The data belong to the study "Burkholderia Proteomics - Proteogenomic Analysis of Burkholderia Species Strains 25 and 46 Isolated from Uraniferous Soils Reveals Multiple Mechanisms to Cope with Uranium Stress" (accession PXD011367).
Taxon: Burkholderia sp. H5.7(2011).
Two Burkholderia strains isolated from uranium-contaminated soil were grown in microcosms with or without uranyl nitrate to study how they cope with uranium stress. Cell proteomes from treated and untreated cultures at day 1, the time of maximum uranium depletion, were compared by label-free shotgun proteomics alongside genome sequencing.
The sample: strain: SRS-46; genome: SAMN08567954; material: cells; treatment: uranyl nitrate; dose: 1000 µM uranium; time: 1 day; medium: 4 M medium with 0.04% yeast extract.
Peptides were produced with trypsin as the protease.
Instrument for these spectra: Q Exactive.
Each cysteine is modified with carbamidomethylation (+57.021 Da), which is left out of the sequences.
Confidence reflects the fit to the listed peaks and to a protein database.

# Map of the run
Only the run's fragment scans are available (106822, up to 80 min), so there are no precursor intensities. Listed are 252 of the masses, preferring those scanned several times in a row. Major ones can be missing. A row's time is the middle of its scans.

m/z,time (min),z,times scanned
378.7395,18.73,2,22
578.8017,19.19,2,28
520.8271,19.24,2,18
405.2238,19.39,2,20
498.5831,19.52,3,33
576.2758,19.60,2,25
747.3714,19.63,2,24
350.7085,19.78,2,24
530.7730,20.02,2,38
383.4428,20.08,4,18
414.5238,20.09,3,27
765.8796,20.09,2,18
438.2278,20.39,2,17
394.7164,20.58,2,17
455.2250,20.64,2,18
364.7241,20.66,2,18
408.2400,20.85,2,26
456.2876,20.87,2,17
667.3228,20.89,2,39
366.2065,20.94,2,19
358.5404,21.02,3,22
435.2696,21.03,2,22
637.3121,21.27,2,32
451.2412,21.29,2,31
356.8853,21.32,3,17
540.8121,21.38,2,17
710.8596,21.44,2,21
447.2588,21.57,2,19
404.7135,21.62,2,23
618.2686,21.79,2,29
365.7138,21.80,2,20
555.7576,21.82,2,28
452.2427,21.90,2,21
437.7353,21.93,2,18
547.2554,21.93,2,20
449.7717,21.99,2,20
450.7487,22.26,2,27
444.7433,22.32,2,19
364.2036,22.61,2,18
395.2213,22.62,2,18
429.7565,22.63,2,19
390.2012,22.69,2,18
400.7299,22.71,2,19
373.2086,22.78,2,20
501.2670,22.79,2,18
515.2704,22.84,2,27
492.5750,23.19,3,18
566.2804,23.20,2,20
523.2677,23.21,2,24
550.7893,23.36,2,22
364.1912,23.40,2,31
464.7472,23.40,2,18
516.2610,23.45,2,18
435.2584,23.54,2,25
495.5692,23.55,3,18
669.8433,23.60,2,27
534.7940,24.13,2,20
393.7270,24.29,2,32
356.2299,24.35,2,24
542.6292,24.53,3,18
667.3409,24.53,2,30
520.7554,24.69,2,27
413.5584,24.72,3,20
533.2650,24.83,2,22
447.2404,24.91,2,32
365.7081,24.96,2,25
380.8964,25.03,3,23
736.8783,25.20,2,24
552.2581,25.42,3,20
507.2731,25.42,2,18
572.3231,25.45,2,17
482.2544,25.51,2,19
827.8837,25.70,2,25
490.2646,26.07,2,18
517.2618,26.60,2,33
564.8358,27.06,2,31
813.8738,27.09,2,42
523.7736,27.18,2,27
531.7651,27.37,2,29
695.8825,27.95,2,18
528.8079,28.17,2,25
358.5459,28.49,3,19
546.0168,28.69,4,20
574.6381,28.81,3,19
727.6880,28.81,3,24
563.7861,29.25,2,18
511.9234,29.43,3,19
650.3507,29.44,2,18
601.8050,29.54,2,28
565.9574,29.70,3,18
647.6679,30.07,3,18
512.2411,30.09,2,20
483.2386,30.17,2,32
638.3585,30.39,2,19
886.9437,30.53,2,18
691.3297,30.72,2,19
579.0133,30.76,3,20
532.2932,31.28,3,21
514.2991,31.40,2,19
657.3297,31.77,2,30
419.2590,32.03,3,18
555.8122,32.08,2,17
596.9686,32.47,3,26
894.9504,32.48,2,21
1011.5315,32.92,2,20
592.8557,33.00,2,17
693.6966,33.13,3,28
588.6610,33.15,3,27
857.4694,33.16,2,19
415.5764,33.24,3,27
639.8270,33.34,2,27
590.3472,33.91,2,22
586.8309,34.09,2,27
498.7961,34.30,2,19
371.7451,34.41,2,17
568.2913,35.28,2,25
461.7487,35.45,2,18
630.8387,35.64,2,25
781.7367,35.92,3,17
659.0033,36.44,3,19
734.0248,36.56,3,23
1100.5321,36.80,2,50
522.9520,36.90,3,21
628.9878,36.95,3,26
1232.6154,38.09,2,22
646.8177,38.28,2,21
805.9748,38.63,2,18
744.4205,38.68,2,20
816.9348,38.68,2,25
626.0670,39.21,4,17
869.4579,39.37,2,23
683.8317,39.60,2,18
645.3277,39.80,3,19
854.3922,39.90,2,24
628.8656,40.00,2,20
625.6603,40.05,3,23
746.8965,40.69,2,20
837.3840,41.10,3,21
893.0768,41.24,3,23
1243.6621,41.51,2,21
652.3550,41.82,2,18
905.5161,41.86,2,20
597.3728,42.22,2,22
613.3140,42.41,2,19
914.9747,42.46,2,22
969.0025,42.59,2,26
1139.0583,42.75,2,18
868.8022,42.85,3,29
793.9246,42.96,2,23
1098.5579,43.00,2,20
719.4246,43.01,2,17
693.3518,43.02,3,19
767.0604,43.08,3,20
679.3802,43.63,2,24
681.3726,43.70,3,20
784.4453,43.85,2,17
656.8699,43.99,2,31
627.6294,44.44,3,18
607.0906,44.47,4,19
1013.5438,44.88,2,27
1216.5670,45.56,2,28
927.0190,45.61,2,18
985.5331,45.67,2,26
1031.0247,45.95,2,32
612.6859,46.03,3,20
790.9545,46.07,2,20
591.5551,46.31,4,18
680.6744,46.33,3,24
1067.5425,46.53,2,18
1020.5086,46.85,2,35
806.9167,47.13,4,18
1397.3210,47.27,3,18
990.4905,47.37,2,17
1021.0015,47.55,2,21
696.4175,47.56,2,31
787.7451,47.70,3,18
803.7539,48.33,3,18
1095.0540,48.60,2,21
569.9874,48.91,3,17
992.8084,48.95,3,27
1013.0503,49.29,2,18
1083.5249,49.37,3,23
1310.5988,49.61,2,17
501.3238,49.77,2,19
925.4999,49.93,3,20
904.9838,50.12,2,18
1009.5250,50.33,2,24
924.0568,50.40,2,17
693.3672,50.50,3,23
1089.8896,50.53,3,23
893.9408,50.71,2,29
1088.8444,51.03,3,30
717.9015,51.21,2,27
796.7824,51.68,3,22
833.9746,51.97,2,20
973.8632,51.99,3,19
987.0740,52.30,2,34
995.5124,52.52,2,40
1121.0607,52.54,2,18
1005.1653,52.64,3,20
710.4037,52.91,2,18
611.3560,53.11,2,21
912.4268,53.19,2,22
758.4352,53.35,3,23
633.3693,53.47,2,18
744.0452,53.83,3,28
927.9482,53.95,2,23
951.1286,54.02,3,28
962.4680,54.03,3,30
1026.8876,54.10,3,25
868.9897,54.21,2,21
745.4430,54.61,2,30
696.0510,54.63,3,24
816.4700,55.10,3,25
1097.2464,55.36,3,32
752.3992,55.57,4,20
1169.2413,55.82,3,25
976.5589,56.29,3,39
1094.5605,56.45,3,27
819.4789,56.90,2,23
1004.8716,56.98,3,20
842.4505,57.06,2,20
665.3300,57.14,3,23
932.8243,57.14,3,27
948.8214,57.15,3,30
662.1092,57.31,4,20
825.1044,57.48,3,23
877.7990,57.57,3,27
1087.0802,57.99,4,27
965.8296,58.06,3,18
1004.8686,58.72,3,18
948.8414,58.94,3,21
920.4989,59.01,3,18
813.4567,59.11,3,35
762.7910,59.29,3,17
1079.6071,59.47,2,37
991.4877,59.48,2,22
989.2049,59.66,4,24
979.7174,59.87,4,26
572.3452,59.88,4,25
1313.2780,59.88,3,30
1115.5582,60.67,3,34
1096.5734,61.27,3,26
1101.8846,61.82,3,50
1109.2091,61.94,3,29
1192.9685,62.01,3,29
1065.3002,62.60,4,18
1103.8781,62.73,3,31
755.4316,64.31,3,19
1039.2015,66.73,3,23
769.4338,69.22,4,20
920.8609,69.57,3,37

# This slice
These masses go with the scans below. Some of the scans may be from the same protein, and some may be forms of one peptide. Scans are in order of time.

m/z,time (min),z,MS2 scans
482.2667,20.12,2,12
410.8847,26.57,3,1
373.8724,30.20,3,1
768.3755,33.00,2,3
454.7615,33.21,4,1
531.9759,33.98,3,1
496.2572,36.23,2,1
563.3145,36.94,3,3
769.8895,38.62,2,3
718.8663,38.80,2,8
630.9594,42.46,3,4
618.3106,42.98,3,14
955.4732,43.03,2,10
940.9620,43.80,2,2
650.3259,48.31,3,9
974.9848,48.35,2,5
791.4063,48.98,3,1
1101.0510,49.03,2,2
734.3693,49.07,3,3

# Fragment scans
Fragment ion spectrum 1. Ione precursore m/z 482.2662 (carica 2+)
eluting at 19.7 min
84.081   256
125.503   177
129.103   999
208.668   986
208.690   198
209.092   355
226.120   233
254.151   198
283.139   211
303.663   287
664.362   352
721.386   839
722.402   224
Annotation: 664.362 -> y5, 721.386 -> y6, 226.120 -> b2-NH3, 283.139 -> b3-NH3, 84.081 -> immonium K-NH3
First choice: KNGRDFAR, 45%
Source protein: Periplasmic heavy metal sensor (C5615_21905, A0A2S8IM31, Burkholderia cepacia), if the peptide is right

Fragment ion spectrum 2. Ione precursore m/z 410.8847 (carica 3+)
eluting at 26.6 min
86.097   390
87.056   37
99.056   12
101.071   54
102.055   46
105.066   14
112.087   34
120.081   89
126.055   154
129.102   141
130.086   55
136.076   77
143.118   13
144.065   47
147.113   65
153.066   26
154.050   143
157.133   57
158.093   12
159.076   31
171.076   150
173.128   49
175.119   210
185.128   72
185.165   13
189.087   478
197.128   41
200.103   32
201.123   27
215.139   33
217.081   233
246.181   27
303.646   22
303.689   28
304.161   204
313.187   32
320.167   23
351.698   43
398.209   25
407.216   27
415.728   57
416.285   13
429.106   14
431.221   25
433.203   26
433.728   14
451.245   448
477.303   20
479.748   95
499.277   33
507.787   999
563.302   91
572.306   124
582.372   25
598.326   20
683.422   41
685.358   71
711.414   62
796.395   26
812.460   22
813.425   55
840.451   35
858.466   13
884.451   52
Annotation: 175.119 -> y1, 304.161 -> y2, 433.203 -> y3, 351.698 -> y5++, 415.728 -> y6++, 451.245 -> y7++, 507.787 -> y8++, 572.306 -> y9++, 217.081 -> b2, 158.093 -> y1-NH3, 685.358 -> y5-NH3, 813.425 -> y6-NH3, 407.216 -> y6-NH3++, 884.451 -> y7-NH3, 499.277 -> y8-NH3++, 563.302 -> y9-H2O++, 189.087 -> a2, 157.133 -> internal-LA-CO, 185.128 -> internal-LA, 200.103 -> internal-AQ, 313.187 -> internal-LAQ, 86.097 -> immonium L/I, 101.071 -> immonium Q, 102.055 -> immonium E, 112.087 -> immonium R-NH3
First choice: SELAQLREER, 99%
Source protein: ATPase (WJ68_04470, A0A106VD55, Burkholderia ubonensis)

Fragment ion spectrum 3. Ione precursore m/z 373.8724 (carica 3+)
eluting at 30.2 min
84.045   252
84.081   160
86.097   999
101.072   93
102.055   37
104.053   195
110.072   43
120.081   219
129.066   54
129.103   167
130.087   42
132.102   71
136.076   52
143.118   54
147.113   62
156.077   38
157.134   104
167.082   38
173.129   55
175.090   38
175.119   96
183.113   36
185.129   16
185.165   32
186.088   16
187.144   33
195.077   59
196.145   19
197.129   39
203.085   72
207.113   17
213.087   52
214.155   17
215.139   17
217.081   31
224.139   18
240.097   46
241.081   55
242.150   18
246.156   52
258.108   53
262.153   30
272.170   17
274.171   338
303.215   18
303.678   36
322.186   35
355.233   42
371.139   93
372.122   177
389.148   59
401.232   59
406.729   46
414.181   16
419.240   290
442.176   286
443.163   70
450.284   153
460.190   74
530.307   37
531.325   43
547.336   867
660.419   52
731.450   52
Annotation: 147.113 -> y1, 303.215 -> y2, 450.284 -> y3, 547.336 -> y4, 274.171 -> y4++, 660.419 -> y5, 731.450 -> y6, 258.108 -> b2, 389.148 -> b3, 460.190 -> b4, 129.103 -> y1-H2O, 130.087 -> y1-NH3, 530.307 -> y4-NH3, 240.097 -> b2-H2O, 241.081 -> b2-NH3, 371.139 -> b3-H2O, 372.122 -> b3-NH3, 442.176 -> b4-H2O, 443.163 -> b4-NH3, 101.072 -> a1, 157.134 -> internal-AI-CO, 175.090 -> internal-MA-CO, 185.129 -> internal-AI, 203.085 -> internal-MA, 401.232 -> internal-PFR, 84.045 -> immonium E-H2O, 84.081 -> immonium K-NH3, 86.097 -> immonium L/I, 102.055 -> immonium E, 104.053 -> immonium M, 120.081 -> immonium F
First choice: QEMAIPFRK, 99%
Source protein: Cysteine ABC transporter substrate-binding protein (VL15_35095, A0A0J5WBZ0, Burkholderia cepacia)

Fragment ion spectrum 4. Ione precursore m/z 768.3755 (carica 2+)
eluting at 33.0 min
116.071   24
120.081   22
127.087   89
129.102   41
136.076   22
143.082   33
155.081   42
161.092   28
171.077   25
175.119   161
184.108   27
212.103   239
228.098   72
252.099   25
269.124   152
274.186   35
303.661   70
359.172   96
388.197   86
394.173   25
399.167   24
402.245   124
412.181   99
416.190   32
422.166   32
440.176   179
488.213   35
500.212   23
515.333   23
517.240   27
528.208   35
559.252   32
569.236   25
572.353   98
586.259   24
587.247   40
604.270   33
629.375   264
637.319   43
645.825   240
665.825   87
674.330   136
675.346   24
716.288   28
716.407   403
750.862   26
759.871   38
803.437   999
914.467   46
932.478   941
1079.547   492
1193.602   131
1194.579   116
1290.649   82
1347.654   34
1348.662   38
Annotation: 175.119 -> y1, 274.186 -> y2, 402.245 -> y3, 515.333 -> y4, 572.353 -> y5, 629.375 -> y6, 716.407 -> y7, 803.437 -> y8, 932.478 -> y9, 1079.547 -> y10, 1193.602 -> y11, 1290.649 -> y12, 645.825 -> y12++, 1347.654 -> y13, 674.330 -> y13++, 604.270 -> b6, 914.467 -> y9-H2O, 637.319 -> y12-NH3++, 665.825 -> y13-NH3++, 171.077 -> b2-H2O, 228.098 -> b3-H2O, 440.176 -> b5-NH3, 586.259 -> b6-H2O, 587.247 -> b6-NH3, 716.288 -> b7-NH3, 161.092 -> a2, 759.871 -> precursor-NH3++, 127.087 -> internal-GP-CO, 155.081 -> internal-GP, 184.108 -> internal-PN-CO, 212.103 -> internal-PN, 269.124 -> internal-GPN, 359.172 -> internal-PNF, 416.190 -> internal-GPNF, 488.213 -> internal-PNFE, 120.081 -> immonium F, 1348.662 -> y13 13C
First choice: STGPNFESSGGIQVR, 99%
Source protein: Uncharacterized protein (WJ68_12335, A0A105MZP1, Burkholderia ubonensis)

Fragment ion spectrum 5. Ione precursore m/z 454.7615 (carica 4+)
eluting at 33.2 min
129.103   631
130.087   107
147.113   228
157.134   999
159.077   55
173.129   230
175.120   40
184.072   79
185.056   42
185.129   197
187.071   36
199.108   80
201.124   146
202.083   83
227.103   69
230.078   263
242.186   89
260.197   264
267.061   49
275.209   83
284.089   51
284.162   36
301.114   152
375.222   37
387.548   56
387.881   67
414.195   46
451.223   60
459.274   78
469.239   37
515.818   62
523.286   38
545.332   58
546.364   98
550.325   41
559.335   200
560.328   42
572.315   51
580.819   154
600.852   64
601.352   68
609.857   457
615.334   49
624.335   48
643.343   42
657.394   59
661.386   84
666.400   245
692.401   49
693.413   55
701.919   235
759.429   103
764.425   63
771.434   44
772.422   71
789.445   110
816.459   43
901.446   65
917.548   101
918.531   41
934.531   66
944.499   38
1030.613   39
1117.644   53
Annotation: 147.113 -> y1, 275.209 -> y2, 546.364 -> y5, 661.386 -> y6, 789.445 -> y7, 917.548 -> y8, 459.274 -> y8++, 1030.613 -> y9, 515.818 -> y9++, 1117.644 -> y10, 559.335 -> y10++, 609.857 -> y11++, 666.400 -> y12++, 701.919 -> y13++, 759.429 -> y14++, 816.459 -> y15++, 185.129 -> b2, 414.195 -> b4, 129.103 -> y1-H2O, 130.087 -> y1-NH3, 771.434 -> y7-H2O, 772.422 -> y7-NH3, 550.325 -> y10-H2O++, 600.852 -> y11-H2O++, 601.352 -> y11-NH3++, 657.394 -> y12-H2O++, 693.413 -> y13-NH3++, 157.134 -> a2, 159.077 -> internal-GT, 173.129 -> internal-SL-CO, 187.071 -> internal-DA, 201.124 -> internal-SL, 202.083 -> internal-ND-CO, 230.078 -> internal-ND, 242.186 -> internal-LK, 301.114 -> internal-NDA
First choice: AINDALTSLKQDGTLKK, 99%
Source protein: a variant or close relative of Cysteine ABC transporter substrate-binding protein (VL15_35095, A0A0J5WBZ0, Burkholderia cepacia)

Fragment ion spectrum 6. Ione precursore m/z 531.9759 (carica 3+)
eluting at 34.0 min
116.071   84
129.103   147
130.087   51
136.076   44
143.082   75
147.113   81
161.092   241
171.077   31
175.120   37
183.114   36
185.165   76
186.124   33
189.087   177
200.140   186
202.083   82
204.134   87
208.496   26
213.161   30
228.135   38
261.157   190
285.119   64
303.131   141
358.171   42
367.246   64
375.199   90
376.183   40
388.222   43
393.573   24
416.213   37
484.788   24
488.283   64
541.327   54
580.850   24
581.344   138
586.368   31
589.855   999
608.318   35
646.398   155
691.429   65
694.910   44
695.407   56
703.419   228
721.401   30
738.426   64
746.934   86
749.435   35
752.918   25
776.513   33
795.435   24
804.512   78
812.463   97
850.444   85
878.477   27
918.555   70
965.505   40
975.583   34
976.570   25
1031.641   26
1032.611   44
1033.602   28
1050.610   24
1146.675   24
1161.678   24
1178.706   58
Annotation: 147.113 -> y1, 204.134 -> y2, 261.157 -> y3, 375.199 -> y4, 488.283 -> y5, 812.463 -> y9, 484.788 -> y10++, 541.327 -> y11++, 1178.706 -> y12, 589.855 -> y12++, 646.398 -> y13++, 703.419 -> y14++, 746.934 -> y15++, 189.087 -> b2, 303.131 -> b3, 416.213 -> b4, 129.103 -> y1-H2O, 130.087 -> y1-NH3, 186.124 -> y2-H2O, 358.171 -> y4-NH3, 795.435 -> y9-NH3, 1161.678 -> y12-NH3, 581.344 -> y12-NH3++, 694.910 -> y14-NH3++, 738.426 -> y15-NH3++, 171.077 -> b2-H2O, 285.119 -> b3-H2O, 161.092 -> a2, 388.222 -> a4, 185.165 -> internal-VL-CO, 200.140 -> internal-NL-CO, 202.083 -> internal-SN, 213.161 -> internal-VL, 228.135 -> internal-NL, 367.246 -> internal-PLR, 695.407 -> y14-NH3++ 13C
First choice: TSNLPLRPGAVLNGGK, 99%
Source protein: a variant or close relative of Cysteine ABC transporter substrate-binding protein (VL15_35095, A0A0J5WBZ0, Burkholderia cepacia)

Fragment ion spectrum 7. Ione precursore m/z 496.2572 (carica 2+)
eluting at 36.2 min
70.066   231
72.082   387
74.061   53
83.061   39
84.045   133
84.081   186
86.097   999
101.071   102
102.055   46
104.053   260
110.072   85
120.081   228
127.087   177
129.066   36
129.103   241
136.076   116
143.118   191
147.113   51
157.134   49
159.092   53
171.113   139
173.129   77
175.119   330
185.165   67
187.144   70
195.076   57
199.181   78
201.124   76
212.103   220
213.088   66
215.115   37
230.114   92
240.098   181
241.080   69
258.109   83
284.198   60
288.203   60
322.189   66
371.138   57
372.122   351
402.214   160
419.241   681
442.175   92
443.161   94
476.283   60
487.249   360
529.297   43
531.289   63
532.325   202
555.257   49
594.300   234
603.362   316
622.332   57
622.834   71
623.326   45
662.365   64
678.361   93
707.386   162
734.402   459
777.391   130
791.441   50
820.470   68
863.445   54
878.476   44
Relative to scan 3, the neutral mass is about 128.10 Da lighter. Shared peaks include scan 3's b2. Moved by the same mass: scan 3's y2 to 175.119 (y1 here), y3 to 322.189 (y2 here), y4 to 419.241 (y3 here), y5 to 532.325 (y4 here), y6 to 603.362 (y5 here).
Annotation: 175.119 -> y1, 322.189 -> y2, 419.241 -> y3, 532.325 -> y4, 603.362 -> y5, 734.402 -> y6, 863.445 -> y7, 258.109 -> b2, 402.214 -> y3-NH3, 240.098 -> b2-H2O, 241.080 -> b2-NH3, 371.138 -> b3-H2O, 372.122 -> b3-NH3, 442.175 -> b4-H2O, 443.161 -> b4-NH3, 555.257 -> b5-H2O, 101.071 -> a1, 230.114 -> a2, 487.249 -> precursor-H2O++, 70.066 -> immonium P, 84.045 -> immonium E-H2O, 86.097 -> immonium L/I, 102.055 -> immonium E, 104.053 -> immonium M, 120.081 -> immonium F
First choice: QEMAIPFR, 99%
Source protein: Cysteine ABC transporter substrate-binding protein (VL15_35095, A0A0J5WBZ0, Burkholderia cepacia)
Probably co-isolated: AVIIGFNTR, charge 2, m/z 495.79; its peaks: 171.113 -> b2, 284.198 -> b3, 594.300 -> y5, 707.386 -> y6, 820.470 -> y7

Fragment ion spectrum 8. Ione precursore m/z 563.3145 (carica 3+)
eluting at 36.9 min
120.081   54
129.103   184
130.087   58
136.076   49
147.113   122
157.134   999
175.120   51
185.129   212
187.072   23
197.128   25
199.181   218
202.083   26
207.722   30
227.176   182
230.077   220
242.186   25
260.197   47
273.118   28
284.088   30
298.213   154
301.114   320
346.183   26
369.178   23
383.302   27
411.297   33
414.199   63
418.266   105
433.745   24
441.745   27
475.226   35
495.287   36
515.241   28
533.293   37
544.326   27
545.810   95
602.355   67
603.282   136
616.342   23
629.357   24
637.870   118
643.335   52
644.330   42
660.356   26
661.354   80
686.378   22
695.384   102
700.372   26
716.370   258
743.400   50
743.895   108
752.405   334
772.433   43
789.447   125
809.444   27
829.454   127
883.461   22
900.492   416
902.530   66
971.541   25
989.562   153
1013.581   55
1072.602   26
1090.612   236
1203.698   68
Against scan 5, the neutral mass is about 128.10 Da lighter. Recurring here: that scan's b2, b4 and y1. Shifted by that mass: scan 5's y5 to 418.266 (y4 here), y6 to 533.293 (y5 here), y7 to 661.354 (y6 here), y8 to 789.447 (y7 here), y9 to 902.530 (y8 here).
Annotation: 147.113 -> y1, 260.197 -> y2, 418.266 -> y4, 533.293 -> y5, 661.354 -> y6, 789.447 -> y7, 902.530 -> y8, 989.562 -> y9, 495.287 -> y9++, 1090.612 -> y10, 545.810 -> y10++, 1203.698 -> y11, 602.355 -> y11++, 637.870 -> y12++, 695.384 -> y13++, 752.405 -> y14++, 185.129 -> b2, 414.199 -> b4, 129.103 -> y1-H2O, 130.087 -> y1-NH3, 242.186 -> y2-H2O, 644.330 -> y6-NH3, 1072.602 -> y10-H2O, 629.357 -> y12-NH3++, 686.378 -> y13-H2O++, 743.400 -> y14-H2O++, 743.895 -> y14-NH3++, 157.134 -> a2, 187.072 -> internal-DA, 202.083 -> internal-ND-CO, 230.077 -> internal-ND, 301.114 -> internal-NDA
First choice: AINDALTSLKQDGTLK, 99%
Source protein: a variant or close relative of Cysteine ABC transporter substrate-binding protein (VL15_35095, A0A0J5WBZ0, Burkholderia cepacia)

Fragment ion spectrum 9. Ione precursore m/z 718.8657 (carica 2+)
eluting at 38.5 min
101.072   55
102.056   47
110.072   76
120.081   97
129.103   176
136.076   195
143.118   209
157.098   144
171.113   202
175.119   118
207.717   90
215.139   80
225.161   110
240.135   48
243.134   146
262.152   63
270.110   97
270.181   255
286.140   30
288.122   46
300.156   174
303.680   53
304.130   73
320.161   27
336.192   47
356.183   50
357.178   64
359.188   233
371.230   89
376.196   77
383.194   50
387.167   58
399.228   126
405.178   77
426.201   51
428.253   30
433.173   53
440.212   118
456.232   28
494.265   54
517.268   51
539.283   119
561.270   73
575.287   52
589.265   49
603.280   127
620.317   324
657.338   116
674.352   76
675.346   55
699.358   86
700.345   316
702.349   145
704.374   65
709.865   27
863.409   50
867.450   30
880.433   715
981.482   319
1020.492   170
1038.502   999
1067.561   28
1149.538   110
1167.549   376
Annotation: 175.119 -> y1, 262.152 -> y2, 376.196 -> y3, 620.317 -> y5, 359.188 -> y6++, 880.433 -> y7, 981.482 -> y8, 1038.502 -> y9, 1167.549 -> y10, 157.098 -> b2, 270.181 -> b3, 399.228 -> b4, 699.358 -> y6-H2O, 700.345 -> y6-NH3, 863.409 -> y7-NH3, 1020.492 -> y9-H2O, 1149.538 -> y10-H2O, 539.283 -> b6-H2O, 702.349 -> b7-H2O, 129.103 -> a2, 371.230 -> a4, 709.865 -> precursor-H2O++, 143.118 -> internal-GL-CO, 171.113 -> internal-GL, 215.139 -> internal-LE-CO, 243.134 -> internal-LE, 270.110 -> internal-EGT-H2O, 288.122 -> internal-EGT, 300.156 -> internal-GLE, 357.178 -> internal-GLEG, 102.056 -> immonium E, 120.081 -> immonium F, 136.076 -> immonium Y
First choice: VGLEGTYPPFNSR, 99%
Source protein: Cysteine ABC transporter substrate-binding protein (VL15_35095, A0A0J5WBZ0, Burkholderia cepacia)

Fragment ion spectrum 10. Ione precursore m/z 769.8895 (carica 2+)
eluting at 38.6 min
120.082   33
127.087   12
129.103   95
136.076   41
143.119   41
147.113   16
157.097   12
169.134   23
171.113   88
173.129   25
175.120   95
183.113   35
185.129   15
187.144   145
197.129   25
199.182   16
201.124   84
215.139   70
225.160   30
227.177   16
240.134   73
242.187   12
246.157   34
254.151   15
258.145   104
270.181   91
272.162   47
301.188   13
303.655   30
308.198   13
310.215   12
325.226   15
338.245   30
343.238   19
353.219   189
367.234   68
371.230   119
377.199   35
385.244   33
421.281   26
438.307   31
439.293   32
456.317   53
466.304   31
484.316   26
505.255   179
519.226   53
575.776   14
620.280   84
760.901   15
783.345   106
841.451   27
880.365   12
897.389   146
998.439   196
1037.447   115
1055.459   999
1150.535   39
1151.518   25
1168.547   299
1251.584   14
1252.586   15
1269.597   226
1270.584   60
Annotation: 175.120 -> y1, 246.157 -> y2, 377.199 -> y3, 505.255 -> y4, 620.280 -> y5, 783.345 -> y6, 897.389 -> y7, 998.439 -> y8, 1055.459 -> y9, 1168.547 -> y10, 1269.597 -> y11, 171.113 -> b2, 270.181 -> b3, 371.230 -> b4, 484.316 -> b5, 880.365 -> y7-NH3, 1037.447 -> y9-H2O, 519.226 -> y9-H2O++, 1150.535 -> y10-H2O, 1151.518 -> y10-NH3, 575.776 -> y10-H2O++, 1251.584 -> y11-H2O, 353.219 -> b4-H2O, 466.304 -> b5-H2O, 143.119 -> a2, 242.187 -> a3, 343.238 -> a4, 456.317 -> a5, 129.103 -> internal-GV-CO, 157.097 -> internal-GV, 173.129 -> internal-VT-CO, 183.113 -> internal-VT-H2O, 187.144 -> internal-TL-CO, 197.129 -> internal-TL-H2O, 201.124 -> internal-VT, 215.139 -> internal-TL, 240.134 -> internal-GVT-H2O, 254.151 -> internal-TLG-H2O, 258.145 -> internal-GVT, 272.162 -> internal-TLG, 136.076 -> immonium Y, 1252.586 -> y11-H2O 13C
First choice: LGVTLGTNYDQMAR, 99%
Source protein: Cysteine ABC transporter substrate-binding protein (VL15_35095, A0A0J5WBZ0, Burkholderia cepacia)

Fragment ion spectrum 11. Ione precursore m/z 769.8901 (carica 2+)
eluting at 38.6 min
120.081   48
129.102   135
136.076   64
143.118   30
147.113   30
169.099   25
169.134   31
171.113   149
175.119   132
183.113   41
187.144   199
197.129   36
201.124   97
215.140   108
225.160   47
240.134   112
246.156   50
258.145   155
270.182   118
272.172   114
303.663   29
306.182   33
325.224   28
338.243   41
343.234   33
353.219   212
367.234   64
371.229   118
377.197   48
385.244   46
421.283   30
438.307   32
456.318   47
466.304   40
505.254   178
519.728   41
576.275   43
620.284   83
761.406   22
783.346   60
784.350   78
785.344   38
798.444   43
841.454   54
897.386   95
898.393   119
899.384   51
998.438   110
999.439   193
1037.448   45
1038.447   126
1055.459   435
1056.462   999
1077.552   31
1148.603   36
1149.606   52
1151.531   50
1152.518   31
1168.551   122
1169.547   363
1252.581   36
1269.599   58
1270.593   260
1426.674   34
Same precursor as scan 10 and at about the same time. Recurring here: that scan's y4, y5, y6, y7, y8, y9, y10 and y11.
Annotation: 175.119 -> y1, 246.156 -> y2, 377.197 -> y3, 505.254 -> y4, 620.284 -> y5, 783.346 -> y6, 897.386 -> y7, 998.438 -> y8, 1055.459 -> y9, 1168.551 -> y10, 1269.599 -> y11, 171.113 -> b2, 270.182 -> b3, 371.229 -> b4, 1037.448 -> y9-H2O, 353.219 -> b4-H2O, 466.304 -> b5-H2O, 143.118 -> a2, 343.234 -> a4, 240.134 -> internal-GVT-H2O, 258.145 -> internal-GVT, 136.076 -> immonium Y
First choice: LGVTLGTNYDQMAR, 99%
Source protein: Cysteine ABC transporter substrate-binding protein (VL15_35095, A0A0J5WBZ0, Burkholderia cepacia)

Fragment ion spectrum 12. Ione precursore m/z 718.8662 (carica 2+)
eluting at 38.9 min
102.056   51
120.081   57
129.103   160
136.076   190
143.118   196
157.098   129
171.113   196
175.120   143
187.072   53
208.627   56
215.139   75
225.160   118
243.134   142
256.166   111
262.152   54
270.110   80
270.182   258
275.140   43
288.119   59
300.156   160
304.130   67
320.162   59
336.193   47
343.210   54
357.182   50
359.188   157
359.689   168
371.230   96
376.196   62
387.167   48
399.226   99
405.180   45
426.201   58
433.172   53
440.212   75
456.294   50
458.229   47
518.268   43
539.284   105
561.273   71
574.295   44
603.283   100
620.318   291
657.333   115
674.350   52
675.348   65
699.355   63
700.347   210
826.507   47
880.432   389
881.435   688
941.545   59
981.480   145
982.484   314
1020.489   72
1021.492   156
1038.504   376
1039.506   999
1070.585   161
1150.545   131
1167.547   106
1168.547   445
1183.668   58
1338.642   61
Same precursor as scan 9 and at about the same time. Recurring here: that scan's y2, y3, y5, y6++, y7, y8, y9 and y10.
Annotation: 175.120 -> y1, 262.152 -> y2, 376.196 -> y3, 620.318 -> y5, 359.188 -> y6++, 880.432 -> y7, 981.480 -> y8, 1038.504 -> y9, 1167.547 -> y10, 157.098 -> b2, 270.182 -> b3, 399.226 -> b4, 699.355 -> y6-H2O, 700.347 -> y6-NH3, 1020.489 -> y9-H2O, 539.284 -> b6-H2O, 129.103 -> a2, 371.230 -> a4, 270.110 -> internal-EGT-H2O, 288.119 -> internal-EGT, 300.156 -> internal-GLE, 102.056 -> immonium E, 120.081 -> immonium F, 136.076 -> immonium Y
First choice: VGLEGTYPPFNSR, 99%
Source protein: Cysteine ABC transporter substrate-binding protein (VL15_35095, A0A0J5WBZ0, Burkholderia cepacia)

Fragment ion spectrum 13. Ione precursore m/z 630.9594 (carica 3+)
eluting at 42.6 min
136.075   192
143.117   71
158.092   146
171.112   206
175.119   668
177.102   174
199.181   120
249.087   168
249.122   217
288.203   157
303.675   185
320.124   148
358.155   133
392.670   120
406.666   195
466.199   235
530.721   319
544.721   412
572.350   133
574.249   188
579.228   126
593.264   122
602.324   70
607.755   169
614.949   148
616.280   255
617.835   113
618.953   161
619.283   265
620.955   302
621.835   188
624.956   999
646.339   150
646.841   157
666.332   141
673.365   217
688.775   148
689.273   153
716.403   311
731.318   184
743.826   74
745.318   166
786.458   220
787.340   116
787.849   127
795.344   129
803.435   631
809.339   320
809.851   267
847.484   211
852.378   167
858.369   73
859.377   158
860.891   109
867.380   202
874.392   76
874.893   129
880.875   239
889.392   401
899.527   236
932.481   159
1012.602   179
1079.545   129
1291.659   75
Annotation: no ion series assigned
First choice: unknown

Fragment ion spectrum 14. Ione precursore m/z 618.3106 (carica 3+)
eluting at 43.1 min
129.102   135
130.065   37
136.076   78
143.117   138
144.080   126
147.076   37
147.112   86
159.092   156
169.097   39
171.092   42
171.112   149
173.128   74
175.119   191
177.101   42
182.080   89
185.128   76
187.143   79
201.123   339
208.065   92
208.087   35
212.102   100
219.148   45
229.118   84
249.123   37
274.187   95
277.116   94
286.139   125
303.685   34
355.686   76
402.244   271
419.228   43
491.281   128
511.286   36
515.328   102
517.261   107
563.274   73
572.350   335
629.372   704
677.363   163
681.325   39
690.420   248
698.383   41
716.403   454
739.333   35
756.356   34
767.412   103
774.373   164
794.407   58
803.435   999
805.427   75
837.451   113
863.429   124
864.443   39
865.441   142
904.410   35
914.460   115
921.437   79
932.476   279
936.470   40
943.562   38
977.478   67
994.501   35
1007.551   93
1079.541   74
Relative to scan 4, this peptide measures about 317.17 Da heavier. The peaks in common include that scan's y3, y4, y5, y6, y7, y8, y9 and y10. Moved by the same mass: that scan's b6 to 921.437 (b9 here).
Annotation: 175.119 -> y1, 274.187 -> y2, 402.244 -> y3, 515.328 -> y4, 572.350 -> y5, 629.372 -> y6, 716.403 -> y7, 803.435 -> y8, 932.476 -> y9, 1079.541 -> y10, 171.112 -> b2, 563.274 -> b6, 774.373 -> b8, 921.437 -> b9, 914.460 -> y9-H2O, 756.356 -> b8-H2O, 904.410 -> b9-NH3, 143.117 -> a2, 212.102 -> internal-PN, 249.123 -> internal-FE-CO, 277.116 -> internal-FE
First choice: IGFSTGPNFESSGGIQVR, 99%
Source protein: Uncharacterized protein (WJ68_12335, A0A105MZP1, Burkholderia ubonensis)

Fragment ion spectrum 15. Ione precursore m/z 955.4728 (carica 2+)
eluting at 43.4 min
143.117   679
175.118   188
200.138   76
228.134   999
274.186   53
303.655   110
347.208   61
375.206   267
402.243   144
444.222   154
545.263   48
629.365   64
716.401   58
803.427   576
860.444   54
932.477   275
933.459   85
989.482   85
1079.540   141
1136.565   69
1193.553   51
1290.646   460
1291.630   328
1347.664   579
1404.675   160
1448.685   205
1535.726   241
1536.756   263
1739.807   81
Annotation: no ion series assigned
First choice: no reliable match

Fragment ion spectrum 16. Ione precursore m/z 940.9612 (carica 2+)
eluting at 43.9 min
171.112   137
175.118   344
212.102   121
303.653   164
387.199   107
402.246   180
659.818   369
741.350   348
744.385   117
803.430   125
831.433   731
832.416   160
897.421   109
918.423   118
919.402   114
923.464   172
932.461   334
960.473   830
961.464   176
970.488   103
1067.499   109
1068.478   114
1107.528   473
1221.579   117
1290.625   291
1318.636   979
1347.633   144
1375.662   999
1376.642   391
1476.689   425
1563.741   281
Relative to scan 14, this peptide measures about 28.00 Da heavier. Recurring here: that scan's b2, y1 and y3. Moved by the same mass: scan 14's y7 to 744.385, y8 to 831.433, y9 to 960.473, y10 to 1107.528.
Annotation: 175.118 -> y1, 402.246 -> y3, 744.385 -> y7, 831.433 -> y8, 960.473 -> y9, 1107.528 -> y10, 1221.579 -> y11, 1318.636 -> y12, 659.818 -> y12++, 1375.662 -> y13, 1476.689 -> y14, 1563.741 -> y15, 171.112 -> b2, 387.199 -> b4-H2O, 932.461 -> precursor-NH3++, 212.102 -> internal-PN
First choice: IGFSTGPNFESS[Formyl]GGIQVR, 65% / IGFSTGPNFES[Formyl]SGGIQVR, 20%
Source protein: Uncharacterized protein (WJ68_12335, A0A105MZP1, Burkholderia ubonensis)

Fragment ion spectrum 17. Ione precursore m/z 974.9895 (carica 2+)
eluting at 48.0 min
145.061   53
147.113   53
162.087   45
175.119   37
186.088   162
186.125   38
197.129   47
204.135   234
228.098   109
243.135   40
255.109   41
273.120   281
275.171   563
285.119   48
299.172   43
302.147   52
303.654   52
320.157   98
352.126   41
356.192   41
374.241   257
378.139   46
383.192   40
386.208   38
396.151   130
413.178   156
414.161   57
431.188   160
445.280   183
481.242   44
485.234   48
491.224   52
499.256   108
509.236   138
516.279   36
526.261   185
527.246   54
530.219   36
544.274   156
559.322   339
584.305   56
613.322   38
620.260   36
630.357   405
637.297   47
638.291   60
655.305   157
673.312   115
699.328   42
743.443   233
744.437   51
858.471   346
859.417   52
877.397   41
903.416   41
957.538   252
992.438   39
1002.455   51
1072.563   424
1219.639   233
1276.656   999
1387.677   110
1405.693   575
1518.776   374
Annotation: no ion series assigned
First choice: no confident match

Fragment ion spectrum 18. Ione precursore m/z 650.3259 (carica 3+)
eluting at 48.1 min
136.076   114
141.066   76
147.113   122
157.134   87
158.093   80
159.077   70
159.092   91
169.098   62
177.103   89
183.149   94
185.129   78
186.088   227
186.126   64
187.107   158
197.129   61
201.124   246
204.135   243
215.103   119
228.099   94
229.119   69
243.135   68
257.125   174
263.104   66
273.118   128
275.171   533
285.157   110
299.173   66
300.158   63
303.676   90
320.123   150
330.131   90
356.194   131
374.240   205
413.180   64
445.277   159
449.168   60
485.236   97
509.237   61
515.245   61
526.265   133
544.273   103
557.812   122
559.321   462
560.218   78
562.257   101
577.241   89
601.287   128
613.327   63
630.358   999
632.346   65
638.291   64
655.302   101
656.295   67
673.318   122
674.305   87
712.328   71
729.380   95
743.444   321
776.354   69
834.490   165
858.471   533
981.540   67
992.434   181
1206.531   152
Annotation: no ion series assigned
First choice: unidentified

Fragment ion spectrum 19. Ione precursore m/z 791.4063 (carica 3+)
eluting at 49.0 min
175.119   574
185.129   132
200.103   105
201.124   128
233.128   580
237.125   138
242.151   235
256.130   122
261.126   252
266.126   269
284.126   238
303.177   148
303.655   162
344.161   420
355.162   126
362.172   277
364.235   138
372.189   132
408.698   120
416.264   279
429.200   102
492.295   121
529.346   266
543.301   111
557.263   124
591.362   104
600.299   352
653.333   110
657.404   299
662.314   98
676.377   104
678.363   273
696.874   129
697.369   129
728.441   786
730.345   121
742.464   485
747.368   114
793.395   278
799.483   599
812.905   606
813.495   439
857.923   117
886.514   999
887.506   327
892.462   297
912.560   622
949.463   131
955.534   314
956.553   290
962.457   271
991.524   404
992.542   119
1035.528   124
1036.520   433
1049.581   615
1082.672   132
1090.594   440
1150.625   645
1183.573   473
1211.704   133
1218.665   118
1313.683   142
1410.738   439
Annotation: 175.119 -> y1, 303.177 -> y2, 416.264 -> y3, 529.346 -> y4, 657.404 -> y5, 728.441 -> y6, 799.483 -> y7, 886.514 -> y8, 1049.581 -> y9, 1150.625 -> y10, 1313.683 -> y11, 1410.738 -> y12, 1036.520 -> y18++, 372.189 -> b3, 600.299 -> b5, 747.368 -> b6, 962.457 -> b8, 662.314 -> b11++, 1035.528 -> b18++, 696.874 -> y12-H2O++, 697.369 -> y12-NH3++, 284.126 -> b2-NH3, 355.162 -> b3-NH3, 730.345 -> b6-NH3, 408.698 -> b7-H2O++, 185.129 -> internal-AL, 200.103 -> internal-AQ, 233.128 -> internal-PY-CO, 242.151 -> internal-QL, 261.126 -> internal-PY, 344.161 -> internal-PYT-H2O, 362.172 -> internal-PYT, 429.200 -> internal-EALD
First choice: [Carbamyl]-KEALDFSQPYTYSAAQLIQR, 75% / K[Carbamyl]EALDFSQPYTYSAAQLIQR, 15%
Source protein: Cysteine ABC transporter substrate-binding protein (VL15_35095, A0A0J5WBZ0, Burkholderia cepacia)

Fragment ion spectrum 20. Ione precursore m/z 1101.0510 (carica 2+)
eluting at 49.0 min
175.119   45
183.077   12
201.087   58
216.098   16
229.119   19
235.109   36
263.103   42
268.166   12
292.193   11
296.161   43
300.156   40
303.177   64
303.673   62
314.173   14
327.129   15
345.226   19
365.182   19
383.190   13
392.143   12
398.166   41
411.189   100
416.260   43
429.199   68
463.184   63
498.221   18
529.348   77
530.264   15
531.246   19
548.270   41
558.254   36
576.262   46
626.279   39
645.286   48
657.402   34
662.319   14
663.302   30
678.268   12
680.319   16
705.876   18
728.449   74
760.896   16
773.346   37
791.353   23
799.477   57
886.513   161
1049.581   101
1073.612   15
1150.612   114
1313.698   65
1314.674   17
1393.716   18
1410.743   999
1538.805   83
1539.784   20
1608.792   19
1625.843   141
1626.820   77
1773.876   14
Annotation: 175.119 -> y1, 303.177 -> y2, 416.260 -> y3, 529.348 -> y4, 657.402 -> y5, 728.449 -> y6, 799.477 -> y7, 886.513 -> y8, 1049.581 -> y9, 1150.612 -> y10, 1313.698 -> y11, 1410.743 -> y12, 705.876 -> y12++, 1538.805 -> y13, 1625.843 -> y14, 201.087 -> b2, 314.173 -> b3, 429.199 -> b4, 576.262 -> b5, 663.302 -> b6, 791.353 -> b7, 1393.716 -> y12-NH3, 760.896 -> y13-H2O++, 1608.792 -> y14-NH3, 183.077 -> b2-H2O, 296.161 -> b3-H2O, 411.189 -> b4-H2O, 558.254 -> b5-H2O, 645.286 -> b6-H2O, 773.346 -> b7-H2O, 548.270 -> a5, 216.098 -> internal-SQ, 229.119 -> internal-LD, 235.109 -> internal-FS, 263.103 -> internal-DF, 300.156 -> internal-ALD
First choice: EALDFSQPYTYSAAQLIQR, 99%
Source protein: Cysteine ABC transporter substrate-binding protein (VL15_35095, A0A0J5WBZ0, Burkholderia cepacia)

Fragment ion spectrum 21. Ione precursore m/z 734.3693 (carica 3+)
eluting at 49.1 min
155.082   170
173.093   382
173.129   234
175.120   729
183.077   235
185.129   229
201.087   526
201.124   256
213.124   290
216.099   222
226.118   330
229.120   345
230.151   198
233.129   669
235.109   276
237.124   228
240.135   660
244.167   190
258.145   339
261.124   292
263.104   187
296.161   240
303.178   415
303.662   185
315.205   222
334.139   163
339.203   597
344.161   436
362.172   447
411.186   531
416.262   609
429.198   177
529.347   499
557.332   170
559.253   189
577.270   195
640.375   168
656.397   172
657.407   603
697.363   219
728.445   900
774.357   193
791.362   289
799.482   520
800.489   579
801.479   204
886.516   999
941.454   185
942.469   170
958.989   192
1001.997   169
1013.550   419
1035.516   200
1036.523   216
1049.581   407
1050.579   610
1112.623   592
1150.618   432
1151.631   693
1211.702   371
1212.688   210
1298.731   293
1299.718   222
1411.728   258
The same neutral mass as scan 20, at another charge and at about the same time. Shared peaks include that scan's y3, y4, y5, y6, y7, y8, y9 and y10.
Annotation: 175.120 -> y1, 303.178 -> y2, 416.262 -> y3, 529.347 -> y4, 657.407 -> y5, 728.445 -> y6, 799.482 -> y7, 886.516 -> y8, 1049.581 -> y9, 1150.618 -> y10, 1036.523 -> y18++, 201.087 -> b2, 429.198 -> b4, 791.362 -> b7, 640.375 -> y5-NH3, 697.363 -> y12-NH3++, 183.077 -> b2-H2O, 296.161 -> b3-H2O, 411.186 -> b4-H2O, 173.093 -> a2, 185.129 -> internal-AL, 201.124 -> internal-LD-CO, 216.099 -> internal-SQ, 226.118 -> internal-QP, 229.120 -> internal-LD, 233.129 -> internal-PY-CO, 235.109 -> internal-FS, 261.124 -> internal-PY, 263.104 -> internal-DF, 344.161 -> internal-PYT-H2O, 362.172 -> internal-PYT
First choice: EALDFSQPYTYSAAQLIQR, 99%
Source protein: Cysteine ABC transporter substrate-binding protein (VL15_35095, A0A0J5WBZ0, Burkholderia cepacia)

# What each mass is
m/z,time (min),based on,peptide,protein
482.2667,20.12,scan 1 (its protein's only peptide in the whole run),KNGRDFAR (only a guess),"Periplasmic heavy metal sensor (A0A2S8IM31), if the peptide is right (rests on one peptide)"
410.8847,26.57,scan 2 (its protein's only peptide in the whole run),SELAQLREER,ATPase (A0A106VD55) (rests on one peptide)
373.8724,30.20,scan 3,QEMAIPFRK,Cysteine ABC transporter substrate-binding protein (A0A0J5WBZ0)
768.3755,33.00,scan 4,STGPNFESSGGIQVR,Uncharacterized protein (A0A105MZP1)
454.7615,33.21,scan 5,AINDALTSLKQDGTLKK,a variant or close relative of Cysteine ABC transporter substrate-binding protein (A0A0J5WBZ0)
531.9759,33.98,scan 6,TSNLPLRPGAVLNGGK,a variant or close relative of Cysteine ABC transporter substrate-binding protein (A0A0J5WBZ0)
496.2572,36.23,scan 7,QEMAIPFR,Cysteine ABC transporter substrate-binding protein (A0A0J5WBZ0)
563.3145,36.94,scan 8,AINDALTSLKQDGTLK,a variant or close relative of Cysteine ABC transporter substrate-binding protein (A0A0J5WBZ0)
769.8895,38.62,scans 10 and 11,LGVTLGTNYDQMAR,Cysteine ABC transporter substrate-binding protein (A0A0J5WBZ0)
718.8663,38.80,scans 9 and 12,VGLEGTYPPFNSR,Cysteine ABC transporter substrate-binding protein (A0A0J5WBZ0)
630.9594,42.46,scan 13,unknown,-
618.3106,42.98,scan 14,IGFSTGPNFESSGGIQVR,Uncharacterized protein (A0A105MZP1)
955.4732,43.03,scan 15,unknown,-
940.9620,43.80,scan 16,IGFSTGPNFESS[Formyl]GGIQVR (site uncertain),Uncharacterized protein (A0A105MZP1)
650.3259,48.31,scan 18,unknown,-
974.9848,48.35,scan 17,unknown,-
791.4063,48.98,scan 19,[Carbamyl]-KEALDFSQPYTYSAAQLIQR (site uncertain),Cysteine ABC transporter substrate-binding protein (A0A0J5WBZ0)
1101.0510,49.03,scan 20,EALDFSQPYTYSAAQLIQR,Cysteine ABC transporter substrate-binding protein (A0A0J5WBZ0)
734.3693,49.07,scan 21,EALDFSQPYTYSAAQLIQR,Cysteine ABC transporter substrate-binding protein (A0A0J5WBZ0)

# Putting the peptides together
- Scans 3, 5, 6, 7, 8, 9, 10, 11, 12, 19, 20 and 21: 9 peptides of Cysteine ABC transporter substrate-binding protein (VL15_35095, A0A0J5WBZ0, Burkholderia cepacia) or of its close relatives.
- Scans 4, 14 and 16: 2 peptides of Uncharacterized protein (WJ68_12335, A0A105MZP1, Burkholderia ubonensis). These scans cover residues 36-53 of its 140 residues.